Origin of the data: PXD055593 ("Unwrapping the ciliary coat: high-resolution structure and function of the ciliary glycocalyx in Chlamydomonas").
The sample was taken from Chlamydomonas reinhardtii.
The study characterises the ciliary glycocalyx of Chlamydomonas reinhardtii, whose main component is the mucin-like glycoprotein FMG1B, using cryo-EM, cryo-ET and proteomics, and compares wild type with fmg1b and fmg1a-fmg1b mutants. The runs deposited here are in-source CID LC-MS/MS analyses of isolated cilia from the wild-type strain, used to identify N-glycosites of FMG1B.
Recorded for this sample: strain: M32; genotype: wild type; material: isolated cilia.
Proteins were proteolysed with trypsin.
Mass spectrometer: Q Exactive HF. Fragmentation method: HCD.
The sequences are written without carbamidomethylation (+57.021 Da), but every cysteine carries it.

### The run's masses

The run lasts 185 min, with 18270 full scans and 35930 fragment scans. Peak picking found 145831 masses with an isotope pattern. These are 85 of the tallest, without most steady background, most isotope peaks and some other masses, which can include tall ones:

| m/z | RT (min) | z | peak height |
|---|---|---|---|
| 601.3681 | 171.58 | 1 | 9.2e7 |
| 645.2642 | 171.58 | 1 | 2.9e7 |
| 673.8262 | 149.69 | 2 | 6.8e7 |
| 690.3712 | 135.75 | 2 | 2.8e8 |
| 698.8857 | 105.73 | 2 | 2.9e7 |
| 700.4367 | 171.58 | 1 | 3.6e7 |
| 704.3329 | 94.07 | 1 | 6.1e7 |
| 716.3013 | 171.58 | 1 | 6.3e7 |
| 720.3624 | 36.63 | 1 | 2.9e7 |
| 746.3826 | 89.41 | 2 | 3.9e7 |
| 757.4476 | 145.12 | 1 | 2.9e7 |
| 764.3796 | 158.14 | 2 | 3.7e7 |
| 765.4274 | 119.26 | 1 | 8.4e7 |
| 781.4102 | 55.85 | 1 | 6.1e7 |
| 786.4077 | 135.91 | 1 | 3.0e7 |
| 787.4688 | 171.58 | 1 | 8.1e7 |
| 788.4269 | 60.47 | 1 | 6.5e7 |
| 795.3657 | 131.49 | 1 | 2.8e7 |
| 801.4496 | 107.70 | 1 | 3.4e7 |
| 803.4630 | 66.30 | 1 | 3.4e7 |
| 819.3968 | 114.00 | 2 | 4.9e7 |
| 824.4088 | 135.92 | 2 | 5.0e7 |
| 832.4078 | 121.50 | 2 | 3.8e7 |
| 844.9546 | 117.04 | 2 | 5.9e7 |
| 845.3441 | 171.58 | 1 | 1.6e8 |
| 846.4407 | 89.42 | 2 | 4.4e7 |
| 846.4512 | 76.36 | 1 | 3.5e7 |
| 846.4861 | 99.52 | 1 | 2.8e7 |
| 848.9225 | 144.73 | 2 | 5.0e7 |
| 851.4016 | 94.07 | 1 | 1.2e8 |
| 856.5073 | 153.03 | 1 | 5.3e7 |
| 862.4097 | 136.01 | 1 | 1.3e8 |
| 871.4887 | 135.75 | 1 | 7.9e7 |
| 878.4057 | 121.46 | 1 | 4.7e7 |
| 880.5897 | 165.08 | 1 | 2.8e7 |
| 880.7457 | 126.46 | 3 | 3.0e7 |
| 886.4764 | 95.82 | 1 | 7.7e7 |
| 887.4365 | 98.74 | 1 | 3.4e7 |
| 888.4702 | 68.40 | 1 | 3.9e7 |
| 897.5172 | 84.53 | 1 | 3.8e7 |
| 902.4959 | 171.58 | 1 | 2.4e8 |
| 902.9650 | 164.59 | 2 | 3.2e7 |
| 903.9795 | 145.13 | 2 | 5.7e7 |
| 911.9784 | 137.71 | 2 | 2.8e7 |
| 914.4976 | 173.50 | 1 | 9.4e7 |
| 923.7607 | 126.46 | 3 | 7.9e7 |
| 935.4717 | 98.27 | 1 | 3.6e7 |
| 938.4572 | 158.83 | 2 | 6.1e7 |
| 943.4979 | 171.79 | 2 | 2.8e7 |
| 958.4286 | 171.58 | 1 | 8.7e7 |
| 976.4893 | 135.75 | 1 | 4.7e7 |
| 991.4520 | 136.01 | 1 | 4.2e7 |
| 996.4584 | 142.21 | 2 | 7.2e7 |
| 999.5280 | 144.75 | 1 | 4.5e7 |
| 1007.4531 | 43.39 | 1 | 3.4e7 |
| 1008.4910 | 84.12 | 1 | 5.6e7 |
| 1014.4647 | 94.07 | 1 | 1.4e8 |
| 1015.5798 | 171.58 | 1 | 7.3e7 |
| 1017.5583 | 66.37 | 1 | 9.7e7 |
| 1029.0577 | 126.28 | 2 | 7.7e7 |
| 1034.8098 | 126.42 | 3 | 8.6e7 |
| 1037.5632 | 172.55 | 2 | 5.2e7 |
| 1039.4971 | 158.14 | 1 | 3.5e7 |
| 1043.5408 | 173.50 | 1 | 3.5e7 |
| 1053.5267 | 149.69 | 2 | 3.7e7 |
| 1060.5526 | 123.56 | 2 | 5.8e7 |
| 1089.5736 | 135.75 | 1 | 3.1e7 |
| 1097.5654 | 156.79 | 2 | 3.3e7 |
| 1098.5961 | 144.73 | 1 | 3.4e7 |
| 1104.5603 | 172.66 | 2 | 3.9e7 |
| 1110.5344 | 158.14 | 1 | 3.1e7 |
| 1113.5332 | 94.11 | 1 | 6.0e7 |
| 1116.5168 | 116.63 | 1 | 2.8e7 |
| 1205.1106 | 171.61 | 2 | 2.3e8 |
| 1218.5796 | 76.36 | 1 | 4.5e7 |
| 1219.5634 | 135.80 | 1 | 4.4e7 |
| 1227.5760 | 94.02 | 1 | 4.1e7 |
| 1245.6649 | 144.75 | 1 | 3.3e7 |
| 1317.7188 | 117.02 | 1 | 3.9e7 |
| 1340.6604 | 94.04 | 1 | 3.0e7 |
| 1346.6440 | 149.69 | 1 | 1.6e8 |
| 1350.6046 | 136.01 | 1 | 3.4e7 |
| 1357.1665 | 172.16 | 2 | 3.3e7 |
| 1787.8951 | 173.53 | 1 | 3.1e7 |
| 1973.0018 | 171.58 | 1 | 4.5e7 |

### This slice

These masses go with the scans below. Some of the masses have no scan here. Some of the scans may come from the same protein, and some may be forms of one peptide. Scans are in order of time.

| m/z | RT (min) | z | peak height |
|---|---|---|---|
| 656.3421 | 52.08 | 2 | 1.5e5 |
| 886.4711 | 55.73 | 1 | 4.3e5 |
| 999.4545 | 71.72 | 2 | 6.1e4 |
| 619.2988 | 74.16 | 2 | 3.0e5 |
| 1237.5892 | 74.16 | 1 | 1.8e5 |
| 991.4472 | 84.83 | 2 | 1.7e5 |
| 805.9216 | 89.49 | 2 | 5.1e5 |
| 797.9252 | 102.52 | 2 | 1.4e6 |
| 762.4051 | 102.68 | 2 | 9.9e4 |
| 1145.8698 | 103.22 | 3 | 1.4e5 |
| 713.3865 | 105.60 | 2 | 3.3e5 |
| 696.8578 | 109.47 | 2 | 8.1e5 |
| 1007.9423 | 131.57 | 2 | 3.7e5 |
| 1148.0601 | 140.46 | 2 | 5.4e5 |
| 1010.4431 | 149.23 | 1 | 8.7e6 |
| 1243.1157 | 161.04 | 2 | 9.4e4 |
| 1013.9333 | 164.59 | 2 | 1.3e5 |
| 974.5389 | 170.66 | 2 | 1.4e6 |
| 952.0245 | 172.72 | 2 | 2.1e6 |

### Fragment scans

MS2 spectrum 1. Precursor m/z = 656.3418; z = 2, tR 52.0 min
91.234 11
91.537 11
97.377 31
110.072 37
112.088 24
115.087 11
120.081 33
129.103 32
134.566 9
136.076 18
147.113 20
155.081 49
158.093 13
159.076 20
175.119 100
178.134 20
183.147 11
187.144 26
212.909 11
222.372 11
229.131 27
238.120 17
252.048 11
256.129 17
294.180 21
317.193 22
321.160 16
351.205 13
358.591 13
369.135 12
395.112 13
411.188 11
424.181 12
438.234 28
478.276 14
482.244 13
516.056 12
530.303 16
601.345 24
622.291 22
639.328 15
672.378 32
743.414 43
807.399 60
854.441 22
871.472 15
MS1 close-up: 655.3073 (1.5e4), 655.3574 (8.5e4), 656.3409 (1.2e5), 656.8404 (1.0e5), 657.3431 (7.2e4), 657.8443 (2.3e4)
Sequence: PGTGQQAAAAAAAAR
Est. probability: 99%
From: Intraflagellar transport protein 74 (IFT74, Q6RCE1)
Marked peaks: 112.088 (imm R-NH3), 155.081 (b2), 158.093 (y1-NH3), 159.076 (internal GT), 175.119 (y1), 229.131 (y2-NH3), 238.120 (b3-H2O), 256.129 (b3), 317.193 (y3), 424.181 (b5-NH3), 530.303 (y6), 601.345 (y7), 622.291 (b7-H2O), 672.378 (y8), 743.414 (y9), 854.441 (y10-NH3), 871.472 (y10)

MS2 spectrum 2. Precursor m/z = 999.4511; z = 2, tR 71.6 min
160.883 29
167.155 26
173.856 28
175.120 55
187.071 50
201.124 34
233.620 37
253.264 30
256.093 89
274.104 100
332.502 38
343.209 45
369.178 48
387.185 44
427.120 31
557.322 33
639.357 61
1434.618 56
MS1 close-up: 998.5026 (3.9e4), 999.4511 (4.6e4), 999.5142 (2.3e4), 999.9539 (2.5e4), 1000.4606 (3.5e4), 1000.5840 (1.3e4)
Sequence: DASLIESHDM[Oxidation]DEGPAAPAR
Est. probability: 90%
From: Intraflagellar transport protein 46 (IFT46, A2T2X4)
Marked peaks: 175.120 (y1), 187.071 (b2), 201.124 (internal SL), 256.093 (b3-H2O), 274.104 (b3), 343.209 (y3), 369.178 (b4-H2O), 387.185 (b4), 639.357 (y7), 1434.618 (y14-CH4SO)

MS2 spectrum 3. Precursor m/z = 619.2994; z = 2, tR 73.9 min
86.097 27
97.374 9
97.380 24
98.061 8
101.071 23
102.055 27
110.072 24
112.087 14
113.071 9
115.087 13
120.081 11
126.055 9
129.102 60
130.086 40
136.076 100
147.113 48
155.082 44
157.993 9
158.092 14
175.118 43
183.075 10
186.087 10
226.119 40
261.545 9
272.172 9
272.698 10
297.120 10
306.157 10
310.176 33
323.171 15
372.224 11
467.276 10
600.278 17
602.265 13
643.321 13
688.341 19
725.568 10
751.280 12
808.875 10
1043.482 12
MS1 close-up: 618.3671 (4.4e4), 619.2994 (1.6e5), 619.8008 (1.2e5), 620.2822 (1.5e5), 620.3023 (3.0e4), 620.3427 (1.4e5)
Sequence: PPGAYNAQEYK
Est. probability: 99%
From: Intraflagellar transport protein 46 (IFT46, A2T2X4)
Marked peaks: 101.071 (imm Q), 102.055 (imm E), 129.102 (y1-H2O), 130.086 (y1-NH3), 136.076 (imm Y), 147.113 (y1), 226.119 (internal PGA), 310.176 (y2), 323.171 (b4), 600.278 (b6), 1043.482 (y9)

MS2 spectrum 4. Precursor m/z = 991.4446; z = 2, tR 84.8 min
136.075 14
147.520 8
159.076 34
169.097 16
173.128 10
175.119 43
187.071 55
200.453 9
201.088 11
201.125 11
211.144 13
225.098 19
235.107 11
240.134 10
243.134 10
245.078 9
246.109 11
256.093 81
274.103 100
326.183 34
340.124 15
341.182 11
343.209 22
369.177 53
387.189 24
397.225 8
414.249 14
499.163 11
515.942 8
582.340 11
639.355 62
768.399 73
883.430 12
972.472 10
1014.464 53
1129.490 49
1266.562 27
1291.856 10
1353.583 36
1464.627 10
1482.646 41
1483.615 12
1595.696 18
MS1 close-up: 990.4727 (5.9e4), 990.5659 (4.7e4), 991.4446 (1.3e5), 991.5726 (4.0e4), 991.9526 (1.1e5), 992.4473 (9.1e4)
Compared with scan 2, this peptide measures about 16.01 Da lighter. Shared peaks include scan 2's b2, b3, b4, y1, y3 and y7.
Sequence: DASLIESHDMDEGPAAPAR
Est. probability: 90%
From: Intraflagellar transport protein 46 (IFT46, A2T2X4)
Marked peaks: 159.076 (a2), 169.097 (internal PA), 173.128 (internal SL-CO), 175.119 (y1), 187.071 (b2), 201.125 (internal SL), 225.098 (internal SH), 240.134 (internal PAA), 243.134 (internal IE), 245.078 (internal DE), 246.109 (a3), 256.093 (b3-H2O), 274.103 (b3), 326.183 (y3-NH3), 340.124 (internal SHD), 343.209 (y3), 369.177 (b4-H2O), 387.189 (b4), 397.225 (y4-NH3), 414.249 (y4), 499.163 (internal HDMD), 582.340 (y6), 639.355 (y7), 768.399 (y8), 883.430 (y9), 1014.464 (y10), 1129.490 (y11), 1266.562 (y12), 1353.583 (y13), 1464.627 (y14-H2O), 1482.646 (y14), 1595.696 (y15)

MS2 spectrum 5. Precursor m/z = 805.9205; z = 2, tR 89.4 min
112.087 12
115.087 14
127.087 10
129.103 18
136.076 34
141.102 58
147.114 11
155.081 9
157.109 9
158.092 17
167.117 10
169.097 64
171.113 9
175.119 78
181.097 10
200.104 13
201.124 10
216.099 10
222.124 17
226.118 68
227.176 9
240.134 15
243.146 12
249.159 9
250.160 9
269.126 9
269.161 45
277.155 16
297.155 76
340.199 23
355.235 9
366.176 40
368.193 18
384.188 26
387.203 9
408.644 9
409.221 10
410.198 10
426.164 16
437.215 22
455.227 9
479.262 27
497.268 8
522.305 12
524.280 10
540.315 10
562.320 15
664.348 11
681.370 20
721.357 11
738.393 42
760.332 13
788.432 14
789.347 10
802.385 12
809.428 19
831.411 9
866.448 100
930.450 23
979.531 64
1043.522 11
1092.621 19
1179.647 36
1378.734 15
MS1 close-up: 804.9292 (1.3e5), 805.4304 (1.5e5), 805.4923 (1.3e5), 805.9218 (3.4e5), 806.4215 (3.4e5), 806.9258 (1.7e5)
Sequence: APAGASIIGAGPPGTAM[Oxidation]R
Est. probability: 95%
From: Intraflagellar transport protein 74 (IFT74, Q6RCE1)
Marked peaks: 112.087 (imm R-NH3), 141.102 (a2), 157.109 (y1-H2O), 158.092 (y1-NH3), 169.097 (b2), 175.119 (y1), 200.104 (internal AGA), 216.099 (internal GAS), 222.124 (b3-H2O), 226.118 (internal PAG), 240.134 (b3), 269.161 (a4), 297.155 (b4), 340.199 (a5), 355.235 (internal IIGA), 368.193 (b5), 384.188 (internal PAGAS), 437.215 (y9++), 455.227 (b6), 497.268 (internal PAGASI), 681.370 (y7-CH4SO), 738.393 (y8-CH4SO), 802.385 (y8), 809.428 (y9-CH4SO), 866.448 (y10-CH4SO), 930.450 (y10), 979.531 (y11-CH4SO), 1043.522 (y11), 1092.621 (y12-CH4SO), 1179.647 (y13-CH4SO)

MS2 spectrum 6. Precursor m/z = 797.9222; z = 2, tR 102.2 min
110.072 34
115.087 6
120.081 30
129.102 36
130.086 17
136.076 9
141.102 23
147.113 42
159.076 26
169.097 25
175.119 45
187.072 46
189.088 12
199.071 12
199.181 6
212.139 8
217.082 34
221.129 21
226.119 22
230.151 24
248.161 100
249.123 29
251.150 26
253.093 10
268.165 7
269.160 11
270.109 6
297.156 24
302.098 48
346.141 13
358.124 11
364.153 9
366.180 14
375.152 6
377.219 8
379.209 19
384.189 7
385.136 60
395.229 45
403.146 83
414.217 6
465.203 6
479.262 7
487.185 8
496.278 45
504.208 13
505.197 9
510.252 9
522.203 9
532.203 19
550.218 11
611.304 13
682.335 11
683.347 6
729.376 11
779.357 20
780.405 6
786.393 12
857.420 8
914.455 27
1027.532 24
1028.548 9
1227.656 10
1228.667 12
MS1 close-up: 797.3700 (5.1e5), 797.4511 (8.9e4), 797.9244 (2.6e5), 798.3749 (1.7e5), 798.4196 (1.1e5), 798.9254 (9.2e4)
Compared with scan 5, this peptide measures about 16.00 Da lighter. The peaks in common include that scan's b2, b4 and y1. Moved by the same mass: that scan's y8 to 786.393, y10 to 914.455, y11 to 1027.532.
Sequence: APAGASIIGAGPPGTAMR
Est. probability: 99%
From: Intraflagellar transport protein 74 (IFT74, Q6RCE1)
Marked peaks: 141.102 (a2), 169.097 (b2), 175.119 (y1), 212.139 (a3), 269.160 (a4), 297.156 (b4), 729.376 (y7), 786.393 (y8), 857.420 (y9), 914.455 (y10), 1027.532 (y11), 1227.656 (y13), 1228.667 (y13 iso1)

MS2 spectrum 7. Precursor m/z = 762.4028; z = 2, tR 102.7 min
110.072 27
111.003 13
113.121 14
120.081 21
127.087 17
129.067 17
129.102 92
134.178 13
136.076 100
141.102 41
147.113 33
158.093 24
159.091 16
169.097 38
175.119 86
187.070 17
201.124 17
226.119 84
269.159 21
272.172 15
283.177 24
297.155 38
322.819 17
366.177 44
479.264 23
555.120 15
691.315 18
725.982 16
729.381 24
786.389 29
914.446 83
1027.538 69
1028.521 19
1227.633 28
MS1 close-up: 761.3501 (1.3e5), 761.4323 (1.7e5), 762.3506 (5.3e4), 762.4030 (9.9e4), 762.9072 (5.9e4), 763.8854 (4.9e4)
Against scan 6, the neutral mass is about 71.04 Da lighter. Recurring here: that scan's y1, y7, y8, y10, y11 and y13. Moved by the same mass: that scan's b4 to 226.119 (b3 here).
Sequence: PAGASIIGAGPPGTAMR
Est. probability: 99%
From: Intraflagellar transport protein 74 (IFT74, Q6RCE1)
Marked peaks: 129.067 (internal AG), 141.102 (a2), 158.093 (y1-NH3), 169.097 (b2), 175.119 (y1), 201.124 (internal SI), 226.119 (b3), 269.159 (a4), 297.155 (b4), 366.177 (b5-H2O), 479.264 (b6-H2O), 729.381 (y7), 786.389 (y8), 914.446 (y10), 1027.538 (y11), 1227.633 (y13)

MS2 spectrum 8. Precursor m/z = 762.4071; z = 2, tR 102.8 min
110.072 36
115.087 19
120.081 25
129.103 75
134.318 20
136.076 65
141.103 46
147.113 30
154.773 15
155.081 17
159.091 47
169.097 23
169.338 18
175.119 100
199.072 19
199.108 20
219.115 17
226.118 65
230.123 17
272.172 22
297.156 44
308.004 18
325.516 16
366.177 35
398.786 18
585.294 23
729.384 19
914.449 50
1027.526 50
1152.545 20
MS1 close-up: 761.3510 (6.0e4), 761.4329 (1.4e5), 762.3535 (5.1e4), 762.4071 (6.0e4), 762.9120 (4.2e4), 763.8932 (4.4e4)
The same precursor as scan 7 and at about the same time. Shared peaks include that scan's b2, b3, b4, y1, y10 and y11.
Sequence: PAGASIIGAGPPGTAMR
Est. probability: 90%
From: Intraflagellar transport protein 74 (IFT74, Q6RCE1)
Marked peaks: 141.103 (a2), 155.081 (internal GP), 169.097 (b2), 175.119 (y1), 226.118 (b3), 297.156 (b4), 366.177 (b5-H2O), 914.449 (y10), 1027.526 (y11)

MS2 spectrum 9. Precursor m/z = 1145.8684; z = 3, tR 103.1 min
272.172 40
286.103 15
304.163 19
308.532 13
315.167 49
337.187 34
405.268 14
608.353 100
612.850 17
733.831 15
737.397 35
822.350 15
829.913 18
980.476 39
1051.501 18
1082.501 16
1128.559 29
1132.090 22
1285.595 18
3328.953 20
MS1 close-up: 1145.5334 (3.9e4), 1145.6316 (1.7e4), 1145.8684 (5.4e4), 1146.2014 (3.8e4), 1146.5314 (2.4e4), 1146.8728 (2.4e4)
Sequence: SQVVQNQPHDEEVNLSESESFAGADEPPAAPR isolated at M+1
Est. probability: 45%
Close rivals: SQVVQNQPHDEEVN[Deamidated]LSESESFAGADEPPAAPR - 5%; SQVVQN[Deamidated]QPHDEEVNLSESESFAGADEPPAAPR - 5%
From: Intraflagellar transport protein 46 (IFT46, A2T2X4), if the peptide is right
Marked peaks (top candidate): 272.172 (y2), 315.167 (b3), 337.187 (internal PPAA), 608.353 (y6), 737.397 (y7), 980.476 (y10), 1051.501 (y11), 1285.595 (y13)

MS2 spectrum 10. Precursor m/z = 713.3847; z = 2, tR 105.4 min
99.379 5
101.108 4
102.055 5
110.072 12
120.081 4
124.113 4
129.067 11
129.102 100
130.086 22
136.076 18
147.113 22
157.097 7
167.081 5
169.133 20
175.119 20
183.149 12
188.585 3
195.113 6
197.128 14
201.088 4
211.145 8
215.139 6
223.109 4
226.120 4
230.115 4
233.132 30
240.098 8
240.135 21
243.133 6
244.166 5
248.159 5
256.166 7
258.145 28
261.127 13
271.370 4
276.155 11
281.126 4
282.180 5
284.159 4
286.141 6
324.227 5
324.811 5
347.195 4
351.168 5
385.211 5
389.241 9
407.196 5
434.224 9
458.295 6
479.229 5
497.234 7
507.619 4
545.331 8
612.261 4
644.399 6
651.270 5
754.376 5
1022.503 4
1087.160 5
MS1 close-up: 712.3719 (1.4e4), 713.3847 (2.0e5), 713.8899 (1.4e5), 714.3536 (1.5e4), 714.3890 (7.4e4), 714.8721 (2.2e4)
Sequence: [Gln->pyro-Glu]-QQKEDGIVGVLEK
Est. probability: 99%
From: Intraflagellar transport protein 74 (IFT74, Q6RCE1)
Marked peaks: 101.108 (imm K), 102.055 (imm E), 129.102 (y1-H2O), 130.086 (y1-NH3), 147.113 (y1), 240.098 (b2), 256.166 (internal VGV), 258.145 (y2-H2O), 276.155 (y2), 286.141 (internal DGI), 351.168 (b3-NH3), 385.211 (internal DGIV), 389.241 (y3), 479.229 (b4-H2O), 497.234 (b4), 545.331 (y5), 612.261 (b5), 644.399 (y6), 651.270 (b6-H2O)

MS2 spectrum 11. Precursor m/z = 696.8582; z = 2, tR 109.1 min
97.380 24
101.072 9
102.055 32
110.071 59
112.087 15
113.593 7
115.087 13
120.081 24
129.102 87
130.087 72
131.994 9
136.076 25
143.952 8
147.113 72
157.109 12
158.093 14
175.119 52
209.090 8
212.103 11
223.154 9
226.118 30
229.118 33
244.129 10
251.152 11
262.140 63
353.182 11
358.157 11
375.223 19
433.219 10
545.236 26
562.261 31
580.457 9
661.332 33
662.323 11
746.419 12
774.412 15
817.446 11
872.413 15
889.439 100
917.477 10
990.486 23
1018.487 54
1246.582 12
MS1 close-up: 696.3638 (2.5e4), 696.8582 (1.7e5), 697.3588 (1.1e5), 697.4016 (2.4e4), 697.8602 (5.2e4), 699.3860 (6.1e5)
Sequence: RFEEVLDELDK
Est. probability: 99%
From: Intraflagellar transport protein 74 (IFT74, Q6RCE1)
Marked peaks: 102.055 (imm E), 112.087 (imm R-NH3), 120.081 (imm F), 129.102 (y1-H2O), 130.087 (y1-NH3), 147.113 (y1), 229.118 (internal EV), 244.129 (y2-H2O), 262.140 (y2), 358.157 (internal EEV), 375.223 (y3), 433.219 (b3), 545.236 (b4-NH3), 562.261 (b4), 661.332 (b5), 746.419 (a6), 774.412 (b6), 872.413 (b7-NH3), 889.439 (b7), 990.486 (a8), 1018.487 (b8), 1246.582 (b10)

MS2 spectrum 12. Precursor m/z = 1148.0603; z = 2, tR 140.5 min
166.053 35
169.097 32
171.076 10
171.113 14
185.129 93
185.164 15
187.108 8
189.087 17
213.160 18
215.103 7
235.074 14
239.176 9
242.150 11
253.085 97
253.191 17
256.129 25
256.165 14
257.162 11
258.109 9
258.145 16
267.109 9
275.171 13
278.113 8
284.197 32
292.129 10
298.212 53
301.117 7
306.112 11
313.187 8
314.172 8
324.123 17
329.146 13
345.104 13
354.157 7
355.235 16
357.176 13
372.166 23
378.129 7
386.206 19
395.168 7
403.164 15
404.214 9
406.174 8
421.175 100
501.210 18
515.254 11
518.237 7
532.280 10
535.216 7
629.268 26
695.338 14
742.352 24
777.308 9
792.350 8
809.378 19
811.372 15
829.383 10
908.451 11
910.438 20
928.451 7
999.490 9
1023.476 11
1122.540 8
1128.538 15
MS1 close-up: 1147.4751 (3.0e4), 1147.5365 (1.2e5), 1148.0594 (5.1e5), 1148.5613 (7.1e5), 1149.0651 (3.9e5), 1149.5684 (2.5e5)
Sequence: LAIVAGGDDFDVVDVNYQEQK
Est. probability: 99%
From: glutathione transferase (CHLRE_17g742300v5, A0A2K3CRU8)
Marked peaks: 185.129 (b2), 257.162 (y2-H2O), 258.145 (y2-NH3), 275.171 (y2), 284.197 (internal AIV), 298.212 (b3), 314.172 (internal DVV), 329.146 (internal DVN), 345.104 (internal GGDD), 355.235 (internal AIVA), 378.129 (internal DDF), 386.206 (y3-H2O), 404.214 (y3), 406.174 (internal NYQ), 535.216 (internal NYQE), 695.338 (y5), 742.352 (y12++), 792.350 (y6-NH3), 809.378 (y6), 908.451 (y7), 1023.476 (y8), 1122.540 (y9)

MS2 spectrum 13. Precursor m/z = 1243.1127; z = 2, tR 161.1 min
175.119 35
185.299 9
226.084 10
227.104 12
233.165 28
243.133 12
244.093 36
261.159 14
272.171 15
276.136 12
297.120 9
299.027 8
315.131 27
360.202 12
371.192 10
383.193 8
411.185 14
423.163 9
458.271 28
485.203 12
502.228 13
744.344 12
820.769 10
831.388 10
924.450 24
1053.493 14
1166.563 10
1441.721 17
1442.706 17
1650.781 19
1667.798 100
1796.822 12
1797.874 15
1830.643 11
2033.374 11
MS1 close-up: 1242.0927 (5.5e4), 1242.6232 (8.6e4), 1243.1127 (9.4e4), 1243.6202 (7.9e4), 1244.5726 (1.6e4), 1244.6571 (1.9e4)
Sequence: FIQDALEPEFQLESFTTQNAR isolated at M+1
Est. probability: 90%
From: Guanylate cyclase domain-containing protein (CHLRE_01g030500v5, A0A2K3E6N8)
Marked peaks: 175.119 (y1), 227.104 (internal EP), 233.165 (a2), 243.133 (internal LE), 244.093 (internal QD), 261.159 (b2), 276.136 (internal FQ), 315.131 (internal QDA), 360.202 (y3), 371.192 (internal QLE), 502.228 (internal PEFQ), 924.450 (y8), 1053.493 (y9), 1166.563 (y10), 1441.721 (y12), 1650.781 (y14-NH3), 1667.798 (y14), 1796.822 (y15)

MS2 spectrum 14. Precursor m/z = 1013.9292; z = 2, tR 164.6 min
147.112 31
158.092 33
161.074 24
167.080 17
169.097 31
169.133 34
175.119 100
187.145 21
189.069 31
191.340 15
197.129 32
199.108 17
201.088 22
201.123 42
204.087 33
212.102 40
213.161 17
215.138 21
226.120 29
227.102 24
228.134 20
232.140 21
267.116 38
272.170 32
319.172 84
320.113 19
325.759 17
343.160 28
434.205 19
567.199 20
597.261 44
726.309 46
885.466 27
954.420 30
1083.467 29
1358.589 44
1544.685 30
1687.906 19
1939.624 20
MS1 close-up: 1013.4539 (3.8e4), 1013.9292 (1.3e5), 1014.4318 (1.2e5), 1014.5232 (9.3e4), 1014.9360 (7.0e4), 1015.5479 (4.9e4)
Sequence: GMMYSVFQELDEYDSGR
Est. probability: 99%
From: EF-hand domain-containing protein (CHLRE_16g678350v5, A0A2K3CV82)
Marked peaks: 158.092 (y1-NH3), 161.074 (a2), 175.119 (y1), 189.069 (b2), 232.140 (y2), 319.172 (y3), 320.113 (b3), 434.205 (y4), 597.261 (y5), 726.309 (y6), 954.420 (y8), 1083.467 (y9), 1358.589 (y11), 1544.685 (y13)

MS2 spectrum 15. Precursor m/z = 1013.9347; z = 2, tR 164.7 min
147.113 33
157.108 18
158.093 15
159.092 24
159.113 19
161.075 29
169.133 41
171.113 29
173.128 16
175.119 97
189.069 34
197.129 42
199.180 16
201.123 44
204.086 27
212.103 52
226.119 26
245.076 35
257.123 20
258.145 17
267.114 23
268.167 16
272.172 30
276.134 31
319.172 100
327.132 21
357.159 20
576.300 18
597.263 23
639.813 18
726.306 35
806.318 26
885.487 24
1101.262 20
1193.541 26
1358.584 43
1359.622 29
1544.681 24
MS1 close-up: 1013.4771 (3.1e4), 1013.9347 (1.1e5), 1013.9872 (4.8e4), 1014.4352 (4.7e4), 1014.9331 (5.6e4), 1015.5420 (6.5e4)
The same precursor as scan 14 and at about the same time. Shared peaks include that scan's b2, y1, y3, y5, y6, y11 and y13.
Sequence: GMMYSVFQELDEYDSGR
Est. probability: 90%
From: EF-hand domain-containing protein (CHLRE_16g678350v5, A0A2K3CV82)
Marked peaks: 157.108 (y1-H2O), 158.093 (y1-NH3), 161.075 (a2), 175.119 (y1), 189.069 (b2), 319.172 (y3), 597.263 (y5), 726.306 (y6), 1358.584 (y11), 1544.681 (y13)

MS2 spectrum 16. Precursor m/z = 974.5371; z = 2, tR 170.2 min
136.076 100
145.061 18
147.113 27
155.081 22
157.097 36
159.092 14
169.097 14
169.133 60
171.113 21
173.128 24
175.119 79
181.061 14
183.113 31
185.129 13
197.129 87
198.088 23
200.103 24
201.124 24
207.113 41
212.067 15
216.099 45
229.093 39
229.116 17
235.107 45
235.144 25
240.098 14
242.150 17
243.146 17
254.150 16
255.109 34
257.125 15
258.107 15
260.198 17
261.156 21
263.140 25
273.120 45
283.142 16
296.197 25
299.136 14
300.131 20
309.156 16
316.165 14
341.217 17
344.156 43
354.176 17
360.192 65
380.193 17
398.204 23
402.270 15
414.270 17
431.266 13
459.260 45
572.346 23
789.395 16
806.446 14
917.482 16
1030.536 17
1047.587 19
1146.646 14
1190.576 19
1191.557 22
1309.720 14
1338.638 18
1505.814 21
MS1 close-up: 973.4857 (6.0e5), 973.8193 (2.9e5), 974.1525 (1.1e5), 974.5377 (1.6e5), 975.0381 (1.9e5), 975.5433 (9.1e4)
Sequence: VGSQAPVYVIQQEFAALK
Est. probability: 99%
From: Intraflagellar transport protein 74 (IFT74, Q6RCE1)
Marked peaks: 136.076 (imm Y), 147.113 (y1), 157.097 (b2), 260.198 (y2), 354.176 (b4-H2O), 402.270 (y4), 806.446 (y7), 917.482 (y8-NH3), 1047.587 (y9), 1146.646 (y10), 1309.720 (y11), 1505.814 (y13)

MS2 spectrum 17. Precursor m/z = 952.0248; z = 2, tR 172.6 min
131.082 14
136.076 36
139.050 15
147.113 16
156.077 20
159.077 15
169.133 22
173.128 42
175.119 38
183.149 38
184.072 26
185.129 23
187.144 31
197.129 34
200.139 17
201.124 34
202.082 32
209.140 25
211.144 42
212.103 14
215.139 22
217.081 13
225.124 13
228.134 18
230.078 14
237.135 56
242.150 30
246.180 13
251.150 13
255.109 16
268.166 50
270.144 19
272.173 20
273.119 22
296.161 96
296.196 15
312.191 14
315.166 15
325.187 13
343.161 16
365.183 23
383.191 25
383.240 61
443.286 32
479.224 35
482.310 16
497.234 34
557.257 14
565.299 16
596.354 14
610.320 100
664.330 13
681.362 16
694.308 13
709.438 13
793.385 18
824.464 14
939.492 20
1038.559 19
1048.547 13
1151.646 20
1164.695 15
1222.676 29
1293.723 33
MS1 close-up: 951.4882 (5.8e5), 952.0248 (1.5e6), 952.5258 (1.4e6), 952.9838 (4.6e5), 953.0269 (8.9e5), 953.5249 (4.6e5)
Sequence: [Gln->pyro-Glu]-QLASNIAALVDDLNVHVK
Est. probability: 99%
From: Intraflagellar transport protein 74 (IFT74, Q6RCE1)
Marked peaks: 131.082 (internal AS-CO), 147.113 (y1), 159.077 (internal AS), 184.072 (internal SN-H2O), 185.129 (internal LA), 197.129 (a2), 200.139 (internal NI-CO), 202.082 (internal SN), 209.140 (internal VH-CO), 225.124 (b2), 228.134 (internal NI), 237.135 (internal VH), 246.180 (y2), 255.109 (internal ASN-H2O), 268.166 (a3), 273.119 (internal ASN), 296.161 (b3), 315.166 (internal SNI), 343.161 (internal DLN), 365.183 (b4-H2O), 383.191 (b4), 383.240 (y3), 479.224 (b5-H2O), 482.310 (y4), 497.234 (b5), 596.354 (y5), 610.320 (b6), 664.330 (b7-NH3), 681.362 (b7), 709.438 (y6), 824.464 (y7), 939.492 (y8), 1038.559 (y9), 1151.646 (y10), 1222.676 (y11), 1293.723 (y12)

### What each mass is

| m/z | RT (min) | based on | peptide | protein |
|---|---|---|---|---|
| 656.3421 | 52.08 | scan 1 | PGTGQQAAAAAAAAR | IFT74 |
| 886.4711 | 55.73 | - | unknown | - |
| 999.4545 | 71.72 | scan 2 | DASLIESHDM[Oxidation]DEGPAAPAR | IFT46 |
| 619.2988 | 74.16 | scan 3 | PPGAYNAQEYK | IFT46 |
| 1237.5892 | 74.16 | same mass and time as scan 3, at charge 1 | PPGAYNAQEYK | IFT46 |
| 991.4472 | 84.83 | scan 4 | DASLIESHDMDEGPAAPAR | IFT46 |
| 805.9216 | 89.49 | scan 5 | APAGASIIGAGPPGTAM[Oxidation]R | IFT74 |
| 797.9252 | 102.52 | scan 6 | APAGASIIGAGPPGTAMR | IFT74 |
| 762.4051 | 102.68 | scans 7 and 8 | PAGASIIGAGPPGTAMR | IFT74 |
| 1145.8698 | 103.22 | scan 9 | SQVVQNQPHDEEVNLSESESFAGADEPPAAPR isolated at M+1 (only a guess) | IFT46, if the peptide is right |
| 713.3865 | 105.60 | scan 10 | [Gln->pyro-Glu]-QQKEDGIVGVLEK | IFT74 |
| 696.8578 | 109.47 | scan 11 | RFEEVLDELDK | IFT74 |
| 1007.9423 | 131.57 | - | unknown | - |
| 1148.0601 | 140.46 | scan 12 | LAIVAGGDDFDVVDVNYQEQK | glutathione transferase (A0A2K3CRU8) |
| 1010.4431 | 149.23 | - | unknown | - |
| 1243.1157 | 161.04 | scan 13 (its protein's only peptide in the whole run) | FIQDALEPEFQLESFTTQNAR isolated at M+1 | Guanylate cyclase domain-containing protein (A0A2K3E6N8) (rests on one peptide) |
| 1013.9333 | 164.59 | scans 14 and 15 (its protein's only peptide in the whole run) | GMMYSVFQELDEYDSGR | EF-hand domain-containing protein (A0A2K3CV82) (rests on one peptide) |
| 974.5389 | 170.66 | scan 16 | VGSQAPVYVIQQEFAALK | IFT74 |
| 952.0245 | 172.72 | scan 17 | [Gln->pyro-Glu]-QLASNIAALVDDLNVHVK | IFT74 |

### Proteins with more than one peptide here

- Scans 1, 5, 6, 7, 8, 10, 11, 16 and 17: 7 peptides of Intraflagellar transport protein 74 (IFT74, Q6RCE1). These scans cover residues 47-64, 88-102, 202-219, 288-298, 434-446 and 620-637 of its 641 residues.
- Scans 2, 3 and 4: 2 peptides of Intraflagellar transport protein 46 (IFT46, A2T2X4). These scans cover residues 56-74 and 98-108 of its 344 residues. Scan 9 may belong here too.